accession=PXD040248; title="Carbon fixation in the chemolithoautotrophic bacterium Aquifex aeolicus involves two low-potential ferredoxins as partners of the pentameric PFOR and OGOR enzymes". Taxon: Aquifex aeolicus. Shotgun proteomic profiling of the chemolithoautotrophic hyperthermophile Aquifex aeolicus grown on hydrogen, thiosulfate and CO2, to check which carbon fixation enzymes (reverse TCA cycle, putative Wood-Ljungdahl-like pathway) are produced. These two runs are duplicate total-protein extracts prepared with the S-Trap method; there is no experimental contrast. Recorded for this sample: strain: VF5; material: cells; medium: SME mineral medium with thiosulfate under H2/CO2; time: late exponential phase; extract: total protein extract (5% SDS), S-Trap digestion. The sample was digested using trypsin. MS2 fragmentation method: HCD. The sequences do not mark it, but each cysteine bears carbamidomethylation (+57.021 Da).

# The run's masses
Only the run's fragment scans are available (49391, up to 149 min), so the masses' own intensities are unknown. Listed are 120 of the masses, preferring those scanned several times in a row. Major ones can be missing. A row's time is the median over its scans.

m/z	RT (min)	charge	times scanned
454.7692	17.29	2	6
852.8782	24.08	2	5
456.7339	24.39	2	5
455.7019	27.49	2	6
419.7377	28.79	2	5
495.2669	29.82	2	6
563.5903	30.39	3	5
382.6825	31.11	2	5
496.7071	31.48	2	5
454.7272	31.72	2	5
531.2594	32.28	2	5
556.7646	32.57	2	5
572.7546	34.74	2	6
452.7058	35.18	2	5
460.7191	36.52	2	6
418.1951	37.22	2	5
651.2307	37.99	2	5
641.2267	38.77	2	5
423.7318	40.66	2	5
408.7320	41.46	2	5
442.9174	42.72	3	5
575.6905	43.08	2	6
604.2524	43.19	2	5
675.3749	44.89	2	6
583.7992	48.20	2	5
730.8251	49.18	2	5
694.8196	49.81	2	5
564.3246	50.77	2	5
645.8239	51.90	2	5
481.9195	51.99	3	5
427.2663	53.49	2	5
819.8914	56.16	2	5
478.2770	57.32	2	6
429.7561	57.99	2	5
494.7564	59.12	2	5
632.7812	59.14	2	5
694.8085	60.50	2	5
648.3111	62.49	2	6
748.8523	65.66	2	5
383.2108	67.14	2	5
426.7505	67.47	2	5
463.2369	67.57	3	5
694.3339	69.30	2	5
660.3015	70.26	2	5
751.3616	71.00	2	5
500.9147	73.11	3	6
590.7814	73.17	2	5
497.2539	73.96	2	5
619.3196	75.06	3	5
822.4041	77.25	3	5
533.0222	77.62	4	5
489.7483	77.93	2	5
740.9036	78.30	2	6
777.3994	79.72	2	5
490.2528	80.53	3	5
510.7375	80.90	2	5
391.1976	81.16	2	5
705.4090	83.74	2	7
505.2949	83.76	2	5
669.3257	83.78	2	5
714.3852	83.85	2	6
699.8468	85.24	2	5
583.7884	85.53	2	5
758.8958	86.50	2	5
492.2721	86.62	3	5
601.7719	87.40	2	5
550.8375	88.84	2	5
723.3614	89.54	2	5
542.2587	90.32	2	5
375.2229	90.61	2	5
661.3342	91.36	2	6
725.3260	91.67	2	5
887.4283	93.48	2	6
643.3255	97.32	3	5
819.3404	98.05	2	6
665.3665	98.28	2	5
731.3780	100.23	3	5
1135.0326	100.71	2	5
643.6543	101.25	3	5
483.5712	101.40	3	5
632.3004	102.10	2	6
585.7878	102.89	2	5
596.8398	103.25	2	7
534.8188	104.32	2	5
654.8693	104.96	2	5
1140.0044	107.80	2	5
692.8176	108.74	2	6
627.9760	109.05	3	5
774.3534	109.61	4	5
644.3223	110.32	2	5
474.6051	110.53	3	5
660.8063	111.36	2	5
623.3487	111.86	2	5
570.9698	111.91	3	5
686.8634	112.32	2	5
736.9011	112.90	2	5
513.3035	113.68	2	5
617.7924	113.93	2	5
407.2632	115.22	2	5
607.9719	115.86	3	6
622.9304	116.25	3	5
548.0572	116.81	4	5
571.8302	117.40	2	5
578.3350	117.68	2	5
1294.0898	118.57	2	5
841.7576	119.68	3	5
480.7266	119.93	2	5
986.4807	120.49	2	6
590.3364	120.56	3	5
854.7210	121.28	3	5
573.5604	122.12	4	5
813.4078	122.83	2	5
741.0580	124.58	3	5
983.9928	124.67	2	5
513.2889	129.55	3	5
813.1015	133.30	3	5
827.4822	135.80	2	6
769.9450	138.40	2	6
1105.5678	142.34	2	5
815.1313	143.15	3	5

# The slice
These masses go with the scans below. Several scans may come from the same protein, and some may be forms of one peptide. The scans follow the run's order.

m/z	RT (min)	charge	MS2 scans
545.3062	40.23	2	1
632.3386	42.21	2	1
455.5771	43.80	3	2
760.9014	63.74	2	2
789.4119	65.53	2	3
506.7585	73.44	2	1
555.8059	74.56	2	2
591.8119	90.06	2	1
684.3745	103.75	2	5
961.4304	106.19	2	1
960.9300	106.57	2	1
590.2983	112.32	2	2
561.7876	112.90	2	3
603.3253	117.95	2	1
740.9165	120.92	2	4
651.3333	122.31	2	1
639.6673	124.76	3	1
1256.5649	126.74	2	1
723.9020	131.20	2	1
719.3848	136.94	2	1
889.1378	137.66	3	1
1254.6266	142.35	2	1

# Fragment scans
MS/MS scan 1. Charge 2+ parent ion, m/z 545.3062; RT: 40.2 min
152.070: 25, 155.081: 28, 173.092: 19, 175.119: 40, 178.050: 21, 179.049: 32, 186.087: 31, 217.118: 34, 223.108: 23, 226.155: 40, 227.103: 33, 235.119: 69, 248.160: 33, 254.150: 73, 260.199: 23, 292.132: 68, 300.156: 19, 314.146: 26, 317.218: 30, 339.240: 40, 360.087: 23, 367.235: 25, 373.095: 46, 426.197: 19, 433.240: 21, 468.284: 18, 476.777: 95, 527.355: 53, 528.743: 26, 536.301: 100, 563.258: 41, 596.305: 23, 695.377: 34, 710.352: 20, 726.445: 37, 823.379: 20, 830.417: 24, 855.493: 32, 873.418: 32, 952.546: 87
First choice: HPEAQPIGLK (0.99)
Fragment assignments:
* 235.119 = b2
* 260.199 = y2
* 317.218 = y3
* 426.197 = int PEAQ
* 476.777 = y9^2+
* 527.355 = y5
* 536.301 = p-H2O^2+
* 563.258 = b5
* 726.445 = y7
* 830.417 = b8
* 855.493 = y8
* 952.546 = y9

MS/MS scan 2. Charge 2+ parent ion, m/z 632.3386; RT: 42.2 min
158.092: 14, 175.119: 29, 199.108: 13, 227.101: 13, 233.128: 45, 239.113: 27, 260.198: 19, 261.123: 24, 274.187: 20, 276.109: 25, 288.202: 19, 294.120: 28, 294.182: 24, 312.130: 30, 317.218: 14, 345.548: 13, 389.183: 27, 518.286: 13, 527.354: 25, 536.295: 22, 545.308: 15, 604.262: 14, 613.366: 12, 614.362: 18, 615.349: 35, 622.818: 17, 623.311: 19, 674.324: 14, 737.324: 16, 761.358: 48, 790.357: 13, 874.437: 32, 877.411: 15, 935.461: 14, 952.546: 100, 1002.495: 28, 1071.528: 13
Relative to scan 1, this peptide measures about 174.06 Da heavier. Shared peaks include that scan's y2, y3, y5 and y9. Moved by the same mass: that scan's b5 to 737.324 (b7 here).
First choice: SSHPEAQPIGLK (0.85)
Fragment assignments:
* 260.198 = y2
* 294.120 = b3-H2O
* 312.130 = b3
* 317.218 = y3
* 527.354 = y5
* 536.295 = y10-H2O^2+
* 545.308 = y10^2+
* 737.324 = b7
* 952.546 = y9

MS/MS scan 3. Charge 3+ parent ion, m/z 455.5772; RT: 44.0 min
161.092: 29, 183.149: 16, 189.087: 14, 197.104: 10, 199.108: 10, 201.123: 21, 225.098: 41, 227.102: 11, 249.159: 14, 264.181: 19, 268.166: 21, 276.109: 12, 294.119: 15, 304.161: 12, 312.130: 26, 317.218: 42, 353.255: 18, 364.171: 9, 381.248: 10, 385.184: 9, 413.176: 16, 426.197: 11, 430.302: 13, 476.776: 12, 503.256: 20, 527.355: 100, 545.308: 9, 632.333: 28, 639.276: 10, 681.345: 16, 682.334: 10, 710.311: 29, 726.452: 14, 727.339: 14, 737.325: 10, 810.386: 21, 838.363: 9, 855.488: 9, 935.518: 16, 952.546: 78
Relative to scan 2, this peptide measures about 101.05 Da heavier. Recurring here: that scan's y3, y5, y9 and y10^2+. Shifted by that mass: scan 2's b3 to 413.176 (b4 here), b7 to 838.363 (b8 here).
First choice: TSSHPEAQPIGLK (0.99)
Fragment assignments:
* 161.092 = a2
* 189.087 = b2
* 197.104 = int SH-CO
* 199.108 = int PE-CO
* 225.098 = int SH
* 227.102 = int PE
* 264.181 = y5^2+
* 268.166 = int PIG
* 294.119 = int SSH-H2O
* 312.130 = int SSH
* 317.218 = y3
* 381.248 = int PIGL
* 385.184 = a4
* 413.176 = b4
* 426.197 = int PEAQ
* 430.302 = y4
* 476.776 = y9^2+
* 527.355 = y5
* 545.308 = y10^2+
* 632.333 = y12^2+
* 639.276 = b6
* 710.311 = b7
* 726.452 = y7
* 838.363 = b8
* 855.488 = y8
* 935.518 = y9-NH3
* 952.546 = y9

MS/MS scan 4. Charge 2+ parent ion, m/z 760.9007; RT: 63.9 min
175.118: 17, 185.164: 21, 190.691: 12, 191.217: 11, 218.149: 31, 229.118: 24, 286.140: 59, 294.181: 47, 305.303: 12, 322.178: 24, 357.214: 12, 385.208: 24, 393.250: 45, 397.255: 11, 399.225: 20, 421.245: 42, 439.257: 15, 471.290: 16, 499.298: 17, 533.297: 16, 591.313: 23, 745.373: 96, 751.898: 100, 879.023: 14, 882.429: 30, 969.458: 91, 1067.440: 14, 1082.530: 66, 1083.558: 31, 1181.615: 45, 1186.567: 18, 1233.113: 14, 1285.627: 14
First choice: EPIVISHPDSEVAK (0.99)
Fragment assignments:
* 218.149 = y2
* 229.118 = int EV
* 322.178 = b3-H2O
* 421.245 = b4-H2O
* 439.257 = b4
* 533.297 = y5
* 591.313 = y11^2+
* 745.373 = y7
* 751.898 = p-H2O^2+
* 882.429 = y8
* 969.458 = y9
* 1082.530 = y10
* 1181.615 = y11
* 1186.567 = b11-H2O
* 1285.627 = b12-H2O

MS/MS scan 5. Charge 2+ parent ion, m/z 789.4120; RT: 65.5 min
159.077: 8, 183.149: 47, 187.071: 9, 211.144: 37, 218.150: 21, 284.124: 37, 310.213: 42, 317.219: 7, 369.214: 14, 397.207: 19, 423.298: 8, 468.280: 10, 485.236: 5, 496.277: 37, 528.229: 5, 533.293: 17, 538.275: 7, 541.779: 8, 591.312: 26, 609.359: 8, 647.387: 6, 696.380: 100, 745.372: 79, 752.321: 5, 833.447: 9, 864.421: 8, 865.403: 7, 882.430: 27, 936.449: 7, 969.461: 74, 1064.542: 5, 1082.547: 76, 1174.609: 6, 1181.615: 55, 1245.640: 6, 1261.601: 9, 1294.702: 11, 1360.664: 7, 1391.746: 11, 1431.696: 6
Against scan 4, the neutral mass is about 57.02 Da heavier. Recurring here: scan 4's y2, y5, y7, y8, y9, y10, y11 and y11^2+. Moved by the same mass: that scan's b4 to 496.277 (b5 here).
First choice: GEPIVISHPDSEVAK (0.99)
Fragment assignments:
* 159.077 = a2
* 183.149 = int PI-CO
* 187.071 = b2
* 211.144 = int PI
* 218.150 = y2
* 284.124 = b3
* 310.213 = int PIV
* 317.219 = y3
* 369.214 = a4
* 397.207 = b4
* 423.298 = int PIVI
* 468.280 = a5
* 485.236 = y9^2+
* 496.277 = b5
* 528.229 = int PDSEV
* 533.293 = y5
* 541.779 = y10^2+
* 591.312 = y11^2+
* 609.359 = b6
* 647.387 = int PIVISH
* 745.372 = y7
* 833.447 = b8
* 864.421 = y8-H2O
* 865.403 = y8-NH3
* 882.430 = y8
* 969.461 = y9
* 1064.542 = y10-H2O
* 1082.547 = y10
* 1181.615 = y11
* 1261.601 = b12
* 1294.702 = y12
* 1360.664 = b13
* 1391.746 = y13
* 1431.696 = b14

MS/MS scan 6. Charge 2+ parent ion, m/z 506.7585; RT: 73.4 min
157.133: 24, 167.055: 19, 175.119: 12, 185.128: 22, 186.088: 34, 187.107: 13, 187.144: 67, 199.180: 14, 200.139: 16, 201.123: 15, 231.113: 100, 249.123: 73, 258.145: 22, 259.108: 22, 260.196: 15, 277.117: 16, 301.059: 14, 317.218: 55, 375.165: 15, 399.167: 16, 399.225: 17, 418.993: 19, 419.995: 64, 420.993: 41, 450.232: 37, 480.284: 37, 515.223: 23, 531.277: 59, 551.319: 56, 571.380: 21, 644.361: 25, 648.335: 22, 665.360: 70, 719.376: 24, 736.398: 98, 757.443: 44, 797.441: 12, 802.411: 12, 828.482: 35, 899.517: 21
First choice: EFANAYGLK (0.99)
Fragment assignments:
* 249.123 = a2
* 259.108 = b2-H2O
* 260.196 = y2
* 277.117 = b2
* 317.218 = y3
* 480.284 = y4
* 515.223 = b5-H2O
* 551.319 = y5
* 648.335 = y6-NH3
* 665.360 = y6
* 719.376 = y7-NH3
* 736.398 = y7

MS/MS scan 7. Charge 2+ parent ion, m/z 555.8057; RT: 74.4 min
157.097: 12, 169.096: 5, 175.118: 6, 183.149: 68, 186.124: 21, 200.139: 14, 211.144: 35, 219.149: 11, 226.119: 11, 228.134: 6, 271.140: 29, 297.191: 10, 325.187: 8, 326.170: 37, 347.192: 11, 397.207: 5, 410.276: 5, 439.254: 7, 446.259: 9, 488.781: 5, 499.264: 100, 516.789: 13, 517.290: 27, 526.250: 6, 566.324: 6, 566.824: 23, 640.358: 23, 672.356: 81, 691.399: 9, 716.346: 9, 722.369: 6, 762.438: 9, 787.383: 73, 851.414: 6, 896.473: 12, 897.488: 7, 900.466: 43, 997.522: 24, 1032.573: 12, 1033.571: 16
First choice: IPIDPEVAEK (0.99)
Fragment assignments:
* 183.149 = a2
* 211.144 = b2
* 326.170 = int PID
* 347.192 = y3
* 397.207 = int PEVA
* 439.254 = b4
* 446.259 = y4
* 499.264 = y9^2+
* 526.250 = int PEVAE
* 672.356 = y6
* 787.383 = y7
* 900.466 = y8
* 997.522 = y9

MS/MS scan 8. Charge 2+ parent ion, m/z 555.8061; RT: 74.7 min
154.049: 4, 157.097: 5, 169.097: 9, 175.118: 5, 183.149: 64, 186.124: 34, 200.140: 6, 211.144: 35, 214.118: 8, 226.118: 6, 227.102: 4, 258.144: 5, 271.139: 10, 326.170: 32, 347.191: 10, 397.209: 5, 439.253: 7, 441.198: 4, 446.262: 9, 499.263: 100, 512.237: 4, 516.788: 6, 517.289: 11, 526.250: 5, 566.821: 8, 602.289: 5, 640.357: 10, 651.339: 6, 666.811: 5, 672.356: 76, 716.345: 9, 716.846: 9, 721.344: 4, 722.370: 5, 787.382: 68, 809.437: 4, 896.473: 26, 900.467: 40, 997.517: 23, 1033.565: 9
The same precursor as scan 7 and at about the same time. Shared peaks include scan 7's b4, y3, y4, y6, y7, y8, y9 and y9^2+.
First choice: IPIDPEVAEK (0.99)
Fragment assignments:
* 183.149 = a2
* 211.144 = b2
* 227.102 = int PE
* 258.144 = y2-H2O
* 326.170 = int PID
* 347.191 = y3
* 397.209 = int PEVA
* 439.253 = b4
* 441.198 = int DPEV
* 446.262 = y4
* 499.263 = y9^2+
* 526.250 = int PEVAE
* 651.339 = int PIDPEV
* 672.356 = y6
* 787.382 = y7
* 900.467 = y8
* 997.517 = y9

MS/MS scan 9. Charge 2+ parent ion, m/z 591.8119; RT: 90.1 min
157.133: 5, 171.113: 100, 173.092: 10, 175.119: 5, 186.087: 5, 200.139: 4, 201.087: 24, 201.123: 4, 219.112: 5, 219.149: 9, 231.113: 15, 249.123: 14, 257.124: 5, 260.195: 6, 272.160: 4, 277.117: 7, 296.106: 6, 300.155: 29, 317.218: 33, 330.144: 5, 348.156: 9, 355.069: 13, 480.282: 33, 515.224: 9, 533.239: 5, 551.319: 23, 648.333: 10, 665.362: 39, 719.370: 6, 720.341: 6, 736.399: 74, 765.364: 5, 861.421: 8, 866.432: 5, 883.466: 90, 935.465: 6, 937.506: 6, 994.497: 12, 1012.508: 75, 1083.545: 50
Against scan 6, this peptide measures about 170.11 Da heavier. Shared peaks include scan 6's y2, y3, y4, y5, y6 and y7.
First choice: VAEFANAYGLK (0.99)
Fragment assignments:
* 171.113 = b2
* 173.092 = int AE-CO
* 186.087 = int AN
* 201.087 = int AE
* 219.112 = int FA
* 249.123 = int EF-CO
* 257.124 = int ANA
* 260.195 = y2
* 272.160 = a3
* 277.117 = int EF
* 300.155 = b3
* 317.218 = y3
* 330.144 = int AEF-H2O
* 348.156 = int AEF
* 480.282 = y4
* 551.319 = y5
* 648.333 = y6-NH3
* 665.362 = y6
* 719.370 = y7-NH3
* 736.399 = y7
* 866.432 = y8-NH3
* 883.466 = y8
* 994.497 = y9-H2O
* 1012.508 = y9
* 1083.545 = y10

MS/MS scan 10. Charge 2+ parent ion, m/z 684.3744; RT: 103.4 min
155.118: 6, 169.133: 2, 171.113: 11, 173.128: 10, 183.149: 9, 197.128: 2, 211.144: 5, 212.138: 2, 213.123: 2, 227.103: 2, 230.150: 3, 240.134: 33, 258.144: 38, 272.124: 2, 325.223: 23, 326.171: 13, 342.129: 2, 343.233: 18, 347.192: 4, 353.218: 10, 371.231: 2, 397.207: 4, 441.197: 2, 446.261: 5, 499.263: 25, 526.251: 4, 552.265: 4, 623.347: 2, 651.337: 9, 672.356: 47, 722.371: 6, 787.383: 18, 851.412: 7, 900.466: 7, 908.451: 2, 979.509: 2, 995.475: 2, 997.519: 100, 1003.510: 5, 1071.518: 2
Compared with scan 8, the neutral mass is about 257.14 Da heavier. Shared peaks include that scan's y3, y4, y6, y7, y8, y9 and y9^2+.
First choice: LGSIPIDPEVAEK (0.99)
Fragment assignments:
* 171.113 = b2
* 183.149 = int IP-CO
* 211.144 = int IP
* 227.103 = int PE
* 230.150 = a3
* 240.134 = b3-H2O
* 258.144 = b3
* 326.171 = int PID
* 342.129 = int DPE
* 343.233 = a4
* 347.192 = y3
* 353.218 = b4-H2O
* 371.231 = b4
* 397.207 = int PEVA
* 441.197 = int DPEV
* 446.261 = y4
* 499.263 = y9^2+
* 526.251 = int PEVAE
* 552.265 = int PIDPE
* 651.337 = int PIDPEV
* 672.356 = y6
* 787.383 = y7
* 900.466 = y8
* 979.509 = y9-H2O
* 997.519 = y9

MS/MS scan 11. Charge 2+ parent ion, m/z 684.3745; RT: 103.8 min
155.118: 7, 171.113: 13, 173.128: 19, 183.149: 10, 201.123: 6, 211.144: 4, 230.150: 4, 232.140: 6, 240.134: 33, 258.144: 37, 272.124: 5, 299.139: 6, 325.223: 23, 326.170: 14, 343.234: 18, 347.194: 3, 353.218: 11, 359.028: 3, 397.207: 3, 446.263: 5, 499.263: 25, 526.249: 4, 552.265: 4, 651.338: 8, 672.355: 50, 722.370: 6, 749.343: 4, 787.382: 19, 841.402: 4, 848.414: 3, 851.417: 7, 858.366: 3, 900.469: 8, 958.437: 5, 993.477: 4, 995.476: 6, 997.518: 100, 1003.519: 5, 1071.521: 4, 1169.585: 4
The same precursor as scan 10 and at about the same time. The peaks in common include scan 10's b3, y3, y4, y6, y7, y8, y9 and y9^2+.
First choice: LGSIPIDPEVAEK (0.99)
Fragment assignments:
* 171.113 = b2
* 173.128 = int SI-CO
* 183.149 = int IP-CO
* 201.123 = int SI
* 211.144 = int IP
* 230.150 = a3
* 240.134 = b3-H2O
* 258.144 = b3
* 326.170 = int PID
* 347.194 = y3
* 353.218 = b4-H2O
* 397.207 = int PEVA
* 446.263 = y4
* 499.263 = y9^2+
* 526.249 = int PEVAE
* 552.265 = int PIDPE
* 651.338 = int PIDPEV
* 672.355 = y6
* 787.382 = y7
* 900.469 = y8
* 997.518 = y9

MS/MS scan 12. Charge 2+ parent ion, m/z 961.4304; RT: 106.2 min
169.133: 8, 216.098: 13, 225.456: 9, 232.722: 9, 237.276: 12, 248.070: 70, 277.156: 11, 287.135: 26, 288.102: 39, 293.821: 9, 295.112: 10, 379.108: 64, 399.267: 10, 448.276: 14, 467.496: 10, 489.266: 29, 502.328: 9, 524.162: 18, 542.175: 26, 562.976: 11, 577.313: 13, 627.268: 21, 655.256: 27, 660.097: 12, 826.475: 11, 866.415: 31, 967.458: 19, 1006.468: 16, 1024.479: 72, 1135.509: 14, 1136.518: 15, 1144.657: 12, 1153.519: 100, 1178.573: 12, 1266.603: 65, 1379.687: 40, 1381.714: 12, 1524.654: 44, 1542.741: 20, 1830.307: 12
First choice: SCMYLIEGTSSDESTIK at M+1 (0.99)
Fragment assignments:
* 248.070 = b2
* 277.156 = int YL
* 295.112 = int MY
* 379.108 = b3
* 448.276 = y4
* 524.162 = b4-H2O
* 542.175 = b4
* 577.313 = y5
* 655.256 = b5
* 866.415 = y8
* 967.458 = y9
* 1006.468 = y10-H2O
* 1024.479 = y10
* 1135.509 = y11-H2O
* 1136.518 = y11-H2O isotope
* 1153.519 = y11
* 1266.603 = y12
* 1379.687 = y13
* 1542.741 = y14

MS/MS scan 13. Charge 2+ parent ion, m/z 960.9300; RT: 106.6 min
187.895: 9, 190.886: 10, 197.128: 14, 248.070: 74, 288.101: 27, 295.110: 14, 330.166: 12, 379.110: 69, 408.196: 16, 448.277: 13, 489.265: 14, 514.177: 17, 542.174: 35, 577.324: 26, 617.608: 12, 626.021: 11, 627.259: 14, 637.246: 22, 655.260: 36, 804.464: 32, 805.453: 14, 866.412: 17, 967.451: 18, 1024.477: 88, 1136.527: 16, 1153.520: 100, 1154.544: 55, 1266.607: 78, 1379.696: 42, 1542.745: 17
First choice: SCMYLIEGTSSDESTIK (0.99)
Fragment assignments:
* 248.070 = b2
* 295.110 = int MY
* 379.110 = b3
* 408.196 = int MYL
* 448.277 = y4
* 514.177 = a4
* 542.174 = b4
* 577.324 = y5
* 627.259 = a5
* 637.246 = b5-H2O
* 655.260 = b5
* 866.412 = y8
* 967.451 = y9
* 1024.477 = y10
* 1153.520 = y11
* 1266.607 = y12
* 1379.696 = y13
* 1542.745 = y14

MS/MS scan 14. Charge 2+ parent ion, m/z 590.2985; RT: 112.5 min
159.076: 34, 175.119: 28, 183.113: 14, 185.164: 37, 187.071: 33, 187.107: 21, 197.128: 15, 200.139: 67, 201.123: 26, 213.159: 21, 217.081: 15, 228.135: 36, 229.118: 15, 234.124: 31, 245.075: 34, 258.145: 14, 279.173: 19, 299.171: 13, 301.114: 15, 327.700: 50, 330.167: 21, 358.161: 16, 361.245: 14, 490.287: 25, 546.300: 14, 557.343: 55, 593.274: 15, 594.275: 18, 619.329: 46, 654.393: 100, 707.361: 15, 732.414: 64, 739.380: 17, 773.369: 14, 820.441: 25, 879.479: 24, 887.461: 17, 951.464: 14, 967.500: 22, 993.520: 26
First choice: GENFLETLEK (0.99)
Fragment assignments:
* 159.076 = a2
* 187.071 = b2
* 258.145 = y2-H2O
* 301.114 = b3
* 490.287 = y4
* 619.329 = y5
* 732.414 = y6
* 879.479 = y7
* 993.520 = y8

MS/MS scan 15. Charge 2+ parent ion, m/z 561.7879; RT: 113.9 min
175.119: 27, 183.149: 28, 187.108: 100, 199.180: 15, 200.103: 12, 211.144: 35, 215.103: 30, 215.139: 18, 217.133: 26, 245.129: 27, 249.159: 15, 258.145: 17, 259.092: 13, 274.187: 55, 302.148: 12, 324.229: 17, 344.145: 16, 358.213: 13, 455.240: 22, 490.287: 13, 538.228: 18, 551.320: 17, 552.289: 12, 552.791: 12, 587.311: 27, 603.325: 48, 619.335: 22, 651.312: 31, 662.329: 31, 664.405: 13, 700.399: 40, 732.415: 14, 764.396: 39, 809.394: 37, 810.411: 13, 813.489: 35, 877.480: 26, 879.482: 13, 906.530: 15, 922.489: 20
Against scan 14, the neutral mass is about 57.02 Da lighter. The peaks in common include that scan's y4, y5, y6 and y7.
First choice: ENFLETLEK (0.85)
Fragment assignments:
* 258.145 = y2-H2O
* 490.287 = y4
* 552.791 = p-H2O^2+
* 619.335 = y5
* 732.415 = y6
* 879.482 = y7

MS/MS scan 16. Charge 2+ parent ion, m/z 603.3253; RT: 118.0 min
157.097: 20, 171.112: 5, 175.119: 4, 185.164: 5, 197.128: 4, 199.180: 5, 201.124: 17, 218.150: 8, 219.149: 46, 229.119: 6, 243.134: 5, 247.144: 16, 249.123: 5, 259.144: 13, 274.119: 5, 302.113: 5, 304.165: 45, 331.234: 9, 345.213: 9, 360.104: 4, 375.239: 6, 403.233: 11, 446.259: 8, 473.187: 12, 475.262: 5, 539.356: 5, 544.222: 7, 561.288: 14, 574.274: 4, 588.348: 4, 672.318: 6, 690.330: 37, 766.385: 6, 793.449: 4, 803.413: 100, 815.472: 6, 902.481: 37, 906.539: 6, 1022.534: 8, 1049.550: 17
First choice: GVFVIEDDLAK (0.99)
Fragment assignments:
* 157.097 = b2
* 201.124 = y2-NH3
* 218.150 = y2
* 219.149 = int VF-CO
* 229.119 = int DL
* 243.134 = int IE
* 247.144 = int VF
* 304.165 = b3
* 331.234 = y3
* 360.104 = int EDD
* 375.239 = a4
* 403.233 = b4
* 446.259 = y4
* 473.187 = int IEDD
* 561.288 = y5
* 672.318 = y6-H2O
* 690.330 = y6
* 803.413 = y7
* 902.481 = y8
* 1049.550 = y9

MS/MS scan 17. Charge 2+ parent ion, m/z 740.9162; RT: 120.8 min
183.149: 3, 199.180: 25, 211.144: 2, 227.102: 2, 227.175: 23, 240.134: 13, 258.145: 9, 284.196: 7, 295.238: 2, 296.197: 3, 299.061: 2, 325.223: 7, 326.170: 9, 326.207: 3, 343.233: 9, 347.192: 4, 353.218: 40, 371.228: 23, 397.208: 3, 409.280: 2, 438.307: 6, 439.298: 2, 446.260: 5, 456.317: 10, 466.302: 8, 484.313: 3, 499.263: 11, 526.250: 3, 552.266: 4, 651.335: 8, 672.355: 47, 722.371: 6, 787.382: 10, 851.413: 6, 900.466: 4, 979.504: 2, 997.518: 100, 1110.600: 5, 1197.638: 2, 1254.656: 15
Compared with scan 11, the neutral mass is about 113.08 Da heavier. Recurring here: that scan's y3, y4, y6, y7, y8, y9 and y9^2+. Moved by the same mass: that scan's b2 to 284.196 (b3 here), b3 to 371.228 (b4 here).
First choice: ILGSIPIDPEVAEK (0.99)
Fragment assignments:
* 183.149 = int IP-CO
* 199.180 = a2
* 211.144 = int IP
* 227.102 = int PE
* 227.175 = b2
* 258.145 = y2-H2O
* 284.196 = b3
* 326.170 = int PID
* 343.233 = a4
* 347.192 = y3
* 353.218 = b4-H2O
* 371.228 = b4
* 397.208 = int PEVA
* 446.260 = y4
* 456.317 = a5
* 466.302 = b5-H2O
* 484.313 = b5
* 499.263 = y9^2+
* 526.250 = int PEVAE
* 552.266 = int PIDPE
* 651.335 = int PIDPEV
* 672.355 = y6
* 787.382 = y7
* 900.466 = y8
* 979.504 = y9-H2O
* 997.518 = y9
* 1110.600 = y10
* 1197.638 = y11
* 1254.656 = y12

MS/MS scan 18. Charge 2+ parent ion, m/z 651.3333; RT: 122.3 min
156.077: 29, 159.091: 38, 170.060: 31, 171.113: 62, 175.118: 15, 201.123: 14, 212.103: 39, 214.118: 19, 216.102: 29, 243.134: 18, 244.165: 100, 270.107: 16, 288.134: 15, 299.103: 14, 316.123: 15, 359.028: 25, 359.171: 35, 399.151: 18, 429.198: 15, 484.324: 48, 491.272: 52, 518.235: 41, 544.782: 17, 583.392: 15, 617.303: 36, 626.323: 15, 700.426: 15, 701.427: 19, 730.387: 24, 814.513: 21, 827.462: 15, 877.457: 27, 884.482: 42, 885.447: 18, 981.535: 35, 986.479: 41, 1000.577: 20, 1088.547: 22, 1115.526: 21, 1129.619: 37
First choice: VNPNFIVGFSAH (0.99)
Fragment assignments:
* 156.077 = y1
* 214.118 = b2
* 518.235 = y5
* 544.782 = y10^2+
* 617.303 = y6
* 730.387 = y7
* 877.457 = y8
* 1088.547 = y10

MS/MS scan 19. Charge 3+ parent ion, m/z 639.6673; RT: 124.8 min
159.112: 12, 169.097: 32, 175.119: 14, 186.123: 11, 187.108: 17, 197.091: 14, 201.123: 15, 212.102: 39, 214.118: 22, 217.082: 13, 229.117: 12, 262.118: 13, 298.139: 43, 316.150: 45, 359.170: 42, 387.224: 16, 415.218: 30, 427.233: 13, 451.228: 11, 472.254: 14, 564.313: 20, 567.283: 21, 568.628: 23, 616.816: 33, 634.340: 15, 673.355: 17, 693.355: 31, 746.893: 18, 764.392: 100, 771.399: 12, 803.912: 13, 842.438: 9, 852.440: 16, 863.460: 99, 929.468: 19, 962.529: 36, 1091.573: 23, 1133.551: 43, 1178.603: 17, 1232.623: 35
Compared with scan 18, this peptide measures about 615.33 Da heavier. Recurring here: scan 18's b2. Shifted by that mass, divided by the ion's charge: that scan's y1 to 771.399 (y7 here), y5 to 1133.551 (y11 here), y6 to 1232.623 (y12 here), y10^2+ to 852.440 (y16^2+ here).
First choice: VNPNFIVGFSAHSLESAK (0.99)
Fragment assignments:
* 186.123 = a2
* 197.091 = b2-NH3
* 201.123 = y2-NH3
* 214.118 = b2
* 359.170 = int PNF
* 472.254 = int PNFI
* 567.283 = y11^2+
* 568.628 = y16^3+
* 616.816 = y12^2+
* 634.340 = y6
* 673.355 = y13^2+
* 746.893 = y14^2+
* 771.399 = y7
* 803.912 = y15^2+
* 842.438 = y8
* 852.440 = y16^2+
* 929.468 = y9
* 1133.551 = y11
* 1232.623 = y12
Another precursor seems to contribute: VSEVVAEIFER (2+, m/z 639.34): y1 175.119, b2 187.108, b3 316.150, b4 415.218, y3 451.228, y4 564.313, y5 693.355, y6 764.392, y7 863.460, y8 962.529, y9 1091.573, y10 1178.603

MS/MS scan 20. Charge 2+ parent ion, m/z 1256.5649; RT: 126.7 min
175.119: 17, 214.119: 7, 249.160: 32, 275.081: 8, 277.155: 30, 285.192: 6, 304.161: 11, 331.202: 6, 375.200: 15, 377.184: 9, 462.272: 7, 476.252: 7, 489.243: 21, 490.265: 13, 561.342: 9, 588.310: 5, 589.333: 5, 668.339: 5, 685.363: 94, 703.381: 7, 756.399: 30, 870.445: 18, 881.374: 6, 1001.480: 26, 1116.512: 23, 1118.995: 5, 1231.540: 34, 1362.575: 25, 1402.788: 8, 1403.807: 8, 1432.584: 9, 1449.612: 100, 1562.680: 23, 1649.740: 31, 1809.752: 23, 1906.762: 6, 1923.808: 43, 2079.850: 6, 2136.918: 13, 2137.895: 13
First choice: unidentified

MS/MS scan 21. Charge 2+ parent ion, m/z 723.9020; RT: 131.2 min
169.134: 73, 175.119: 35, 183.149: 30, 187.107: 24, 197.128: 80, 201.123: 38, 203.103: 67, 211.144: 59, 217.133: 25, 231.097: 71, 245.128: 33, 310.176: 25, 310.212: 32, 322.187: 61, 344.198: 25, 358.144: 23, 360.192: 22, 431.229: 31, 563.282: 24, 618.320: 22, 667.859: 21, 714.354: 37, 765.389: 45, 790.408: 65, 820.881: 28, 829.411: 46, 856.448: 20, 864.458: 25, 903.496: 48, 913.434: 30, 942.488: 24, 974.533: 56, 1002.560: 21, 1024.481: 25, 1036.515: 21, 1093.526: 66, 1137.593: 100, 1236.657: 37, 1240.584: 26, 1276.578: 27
First choice: IPVYALGGITWEK (0.99)
Fragment assignments:
* 183.149 = a2
* 211.144 = b2
* 310.212 = b3
* 360.192 = int PVY
* 431.229 = int PVYA
* 563.282 = y4
* 790.408 = y7
* 903.496 = y8
* 974.533 = y9
* 1137.593 = y10
* 1236.657 = y11

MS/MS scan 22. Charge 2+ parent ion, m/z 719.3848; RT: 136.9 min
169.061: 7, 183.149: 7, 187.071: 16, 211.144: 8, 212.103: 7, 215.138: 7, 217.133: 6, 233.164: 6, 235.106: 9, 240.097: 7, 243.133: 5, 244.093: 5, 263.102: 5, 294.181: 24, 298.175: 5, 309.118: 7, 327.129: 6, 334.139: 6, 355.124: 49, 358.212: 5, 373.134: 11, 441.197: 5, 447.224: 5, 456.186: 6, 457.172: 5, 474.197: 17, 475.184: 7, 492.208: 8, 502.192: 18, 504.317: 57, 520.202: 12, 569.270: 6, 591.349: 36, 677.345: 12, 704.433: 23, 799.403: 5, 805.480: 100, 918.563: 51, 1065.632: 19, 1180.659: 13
First choice: EGADFITLSPIFK (0.99)
Fragment assignments:
* 169.061 = b2-H2O
* 183.149 = int PI-CO
* 187.071 = b2
* 211.144 = int PI
* 215.138 = int IT
* 235.106 = int DF-CO
* 240.097 = b3-H2O
* 244.093 = int GAD
* 263.102 = int DF
* 294.181 = y2
* 298.175 = int LSP
* 334.139 = int ADF
* 355.124 = b4-H2O
* 358.212 = int PIF
* 373.134 = b4
* 447.224 = int ADFI
* 492.208 = a5
* 502.192 = b5-H2O
* 504.317 = y4
* 520.202 = b5
* 591.349 = y5
* 704.433 = y6
* 805.480 = y7
* 918.563 = y8
* 1065.632 = y9
* 1180.659 = y10

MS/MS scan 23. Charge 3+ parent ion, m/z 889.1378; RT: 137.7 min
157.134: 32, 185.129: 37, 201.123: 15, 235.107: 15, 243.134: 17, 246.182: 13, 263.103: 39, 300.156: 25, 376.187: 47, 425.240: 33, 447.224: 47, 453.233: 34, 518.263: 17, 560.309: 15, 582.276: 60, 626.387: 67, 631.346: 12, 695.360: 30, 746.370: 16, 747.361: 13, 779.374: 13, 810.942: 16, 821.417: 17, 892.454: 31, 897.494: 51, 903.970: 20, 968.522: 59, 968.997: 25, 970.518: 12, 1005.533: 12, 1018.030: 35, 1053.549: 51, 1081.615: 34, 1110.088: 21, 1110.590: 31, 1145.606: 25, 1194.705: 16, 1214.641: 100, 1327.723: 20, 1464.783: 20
First choice: FDIALAVEADGVHLPEQSFPPSVVK (0.99)
Fragment assignments:
* 157.134 = int IA-CO
* 185.129 = int IA
* 235.107 = a2
* 246.182 = y2
* 263.103 = b2
* 300.156 = int DIA
* 376.187 = b3
* 447.224 = b4
* 560.309 = b5
* 626.387 = y6
* 631.346 = b6
* 810.942 = y15^2+
* 903.970 = y17^2+
* 1018.030 = y19^2+
* 1053.549 = y20^2+
* 1110.088 = y21^2+
* 1110.590 = y21^2+ isotope
* 1145.606 = y22^2+
* 1214.641 = y11
* 1327.723 = y12
* 1464.783 = y13

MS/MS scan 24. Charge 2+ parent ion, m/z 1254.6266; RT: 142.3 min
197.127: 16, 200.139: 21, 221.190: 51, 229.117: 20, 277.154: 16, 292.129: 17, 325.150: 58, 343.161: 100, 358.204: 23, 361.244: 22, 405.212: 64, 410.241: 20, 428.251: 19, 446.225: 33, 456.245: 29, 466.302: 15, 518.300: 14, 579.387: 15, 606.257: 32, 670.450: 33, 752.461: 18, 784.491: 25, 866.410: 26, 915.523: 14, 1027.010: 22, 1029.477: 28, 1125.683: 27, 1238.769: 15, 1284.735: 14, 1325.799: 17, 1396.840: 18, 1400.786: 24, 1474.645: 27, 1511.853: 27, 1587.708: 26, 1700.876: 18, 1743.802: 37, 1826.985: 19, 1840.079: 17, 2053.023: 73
First choice: EVNIPVLGVIENMAYFICPSDK (0.90)
Fragment assignments:
* 197.127 = int PV
* 229.117 = b2
* 325.150 = b3-H2O
* 343.161 = b3
* 428.251 = a4
* 446.225 = y4
* 456.245 = b4
* 466.302 = int PVLGV
* 579.387 = int PVLGVI
* 606.257 = y5
* 866.410 = y7
* 1027.010 = y18^2+
* 1029.477 = y8
* 1474.645 = y12
* 1587.708 = y13
* 1743.802 = y15
* 2053.023 = y18

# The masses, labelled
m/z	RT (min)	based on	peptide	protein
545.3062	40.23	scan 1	HPEAQPIGLK	thiE2
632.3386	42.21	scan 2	SSHPEAQPIGLK	thiE2
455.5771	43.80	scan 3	TSSHPEAQPIGLK	thiE2
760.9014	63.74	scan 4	EPIVISHPDSEVAK	mrp
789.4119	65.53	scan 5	GEPIVISHPDSEVAK	mrp
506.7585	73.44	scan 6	EFANAYGLK	mrp
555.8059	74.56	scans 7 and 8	IPIDPEVAEK	mrp
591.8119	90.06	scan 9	VAEFANAYGLK	mrp
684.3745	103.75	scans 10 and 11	LGSIPIDPEVAEK	mrp
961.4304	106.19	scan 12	SCMYLIEGTSSDESTIK at M+1	aq_aa37
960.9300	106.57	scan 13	SCMYLIEGTSSDESTIK	aq_aa37
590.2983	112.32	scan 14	GENFLETLEK	thiE2
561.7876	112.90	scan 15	ENFLETLEK	thiE2
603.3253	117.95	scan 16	GVFVIEDDLAK	aq_aa37
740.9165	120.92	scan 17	ILGSIPIDPEVAEK	mrp
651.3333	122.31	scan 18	VNPNFIVGFSAH	thiE2
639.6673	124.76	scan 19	VNPNFIVGFSAHSLESAK	thiE2
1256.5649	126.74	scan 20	not assigned	-
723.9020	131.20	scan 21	IPVYALGGITWEK	thiE2
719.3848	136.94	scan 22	EGADFITLSPIFK	thiE2
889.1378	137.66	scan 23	FDIALAVEADGVHLPEQSFPPSVVK	thiE2
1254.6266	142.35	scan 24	EVNIPVLGVIENMAYFICPSDK	mrp

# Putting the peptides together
- Scans 1, 2, 3, 14, 15, 18, 19, 21, 22 and 23: 10 peptides of Putative thiamine-phosphate synthase 2 (thiE2, O67378). These scans cover residues 16-25, 70-94, 96-113, 118-143 and 154-166 of its 186 residues.
- Scans 4, 5, 6, 7, 8, 9, 10, 11, 17 and 24: 8 peptides of Iron-sulfur cluster carrier protein (mrp, O66946). These scans cover residues 272-293, 304-328 and 332-346 of its 364 residues.
- Scans 12, 13 and 16: 2 peptides of Uncharacterized protein aq_aa37 (aq_aa37, O66425). These scans cover residues 50-60 and 113-129 of its 146 residues.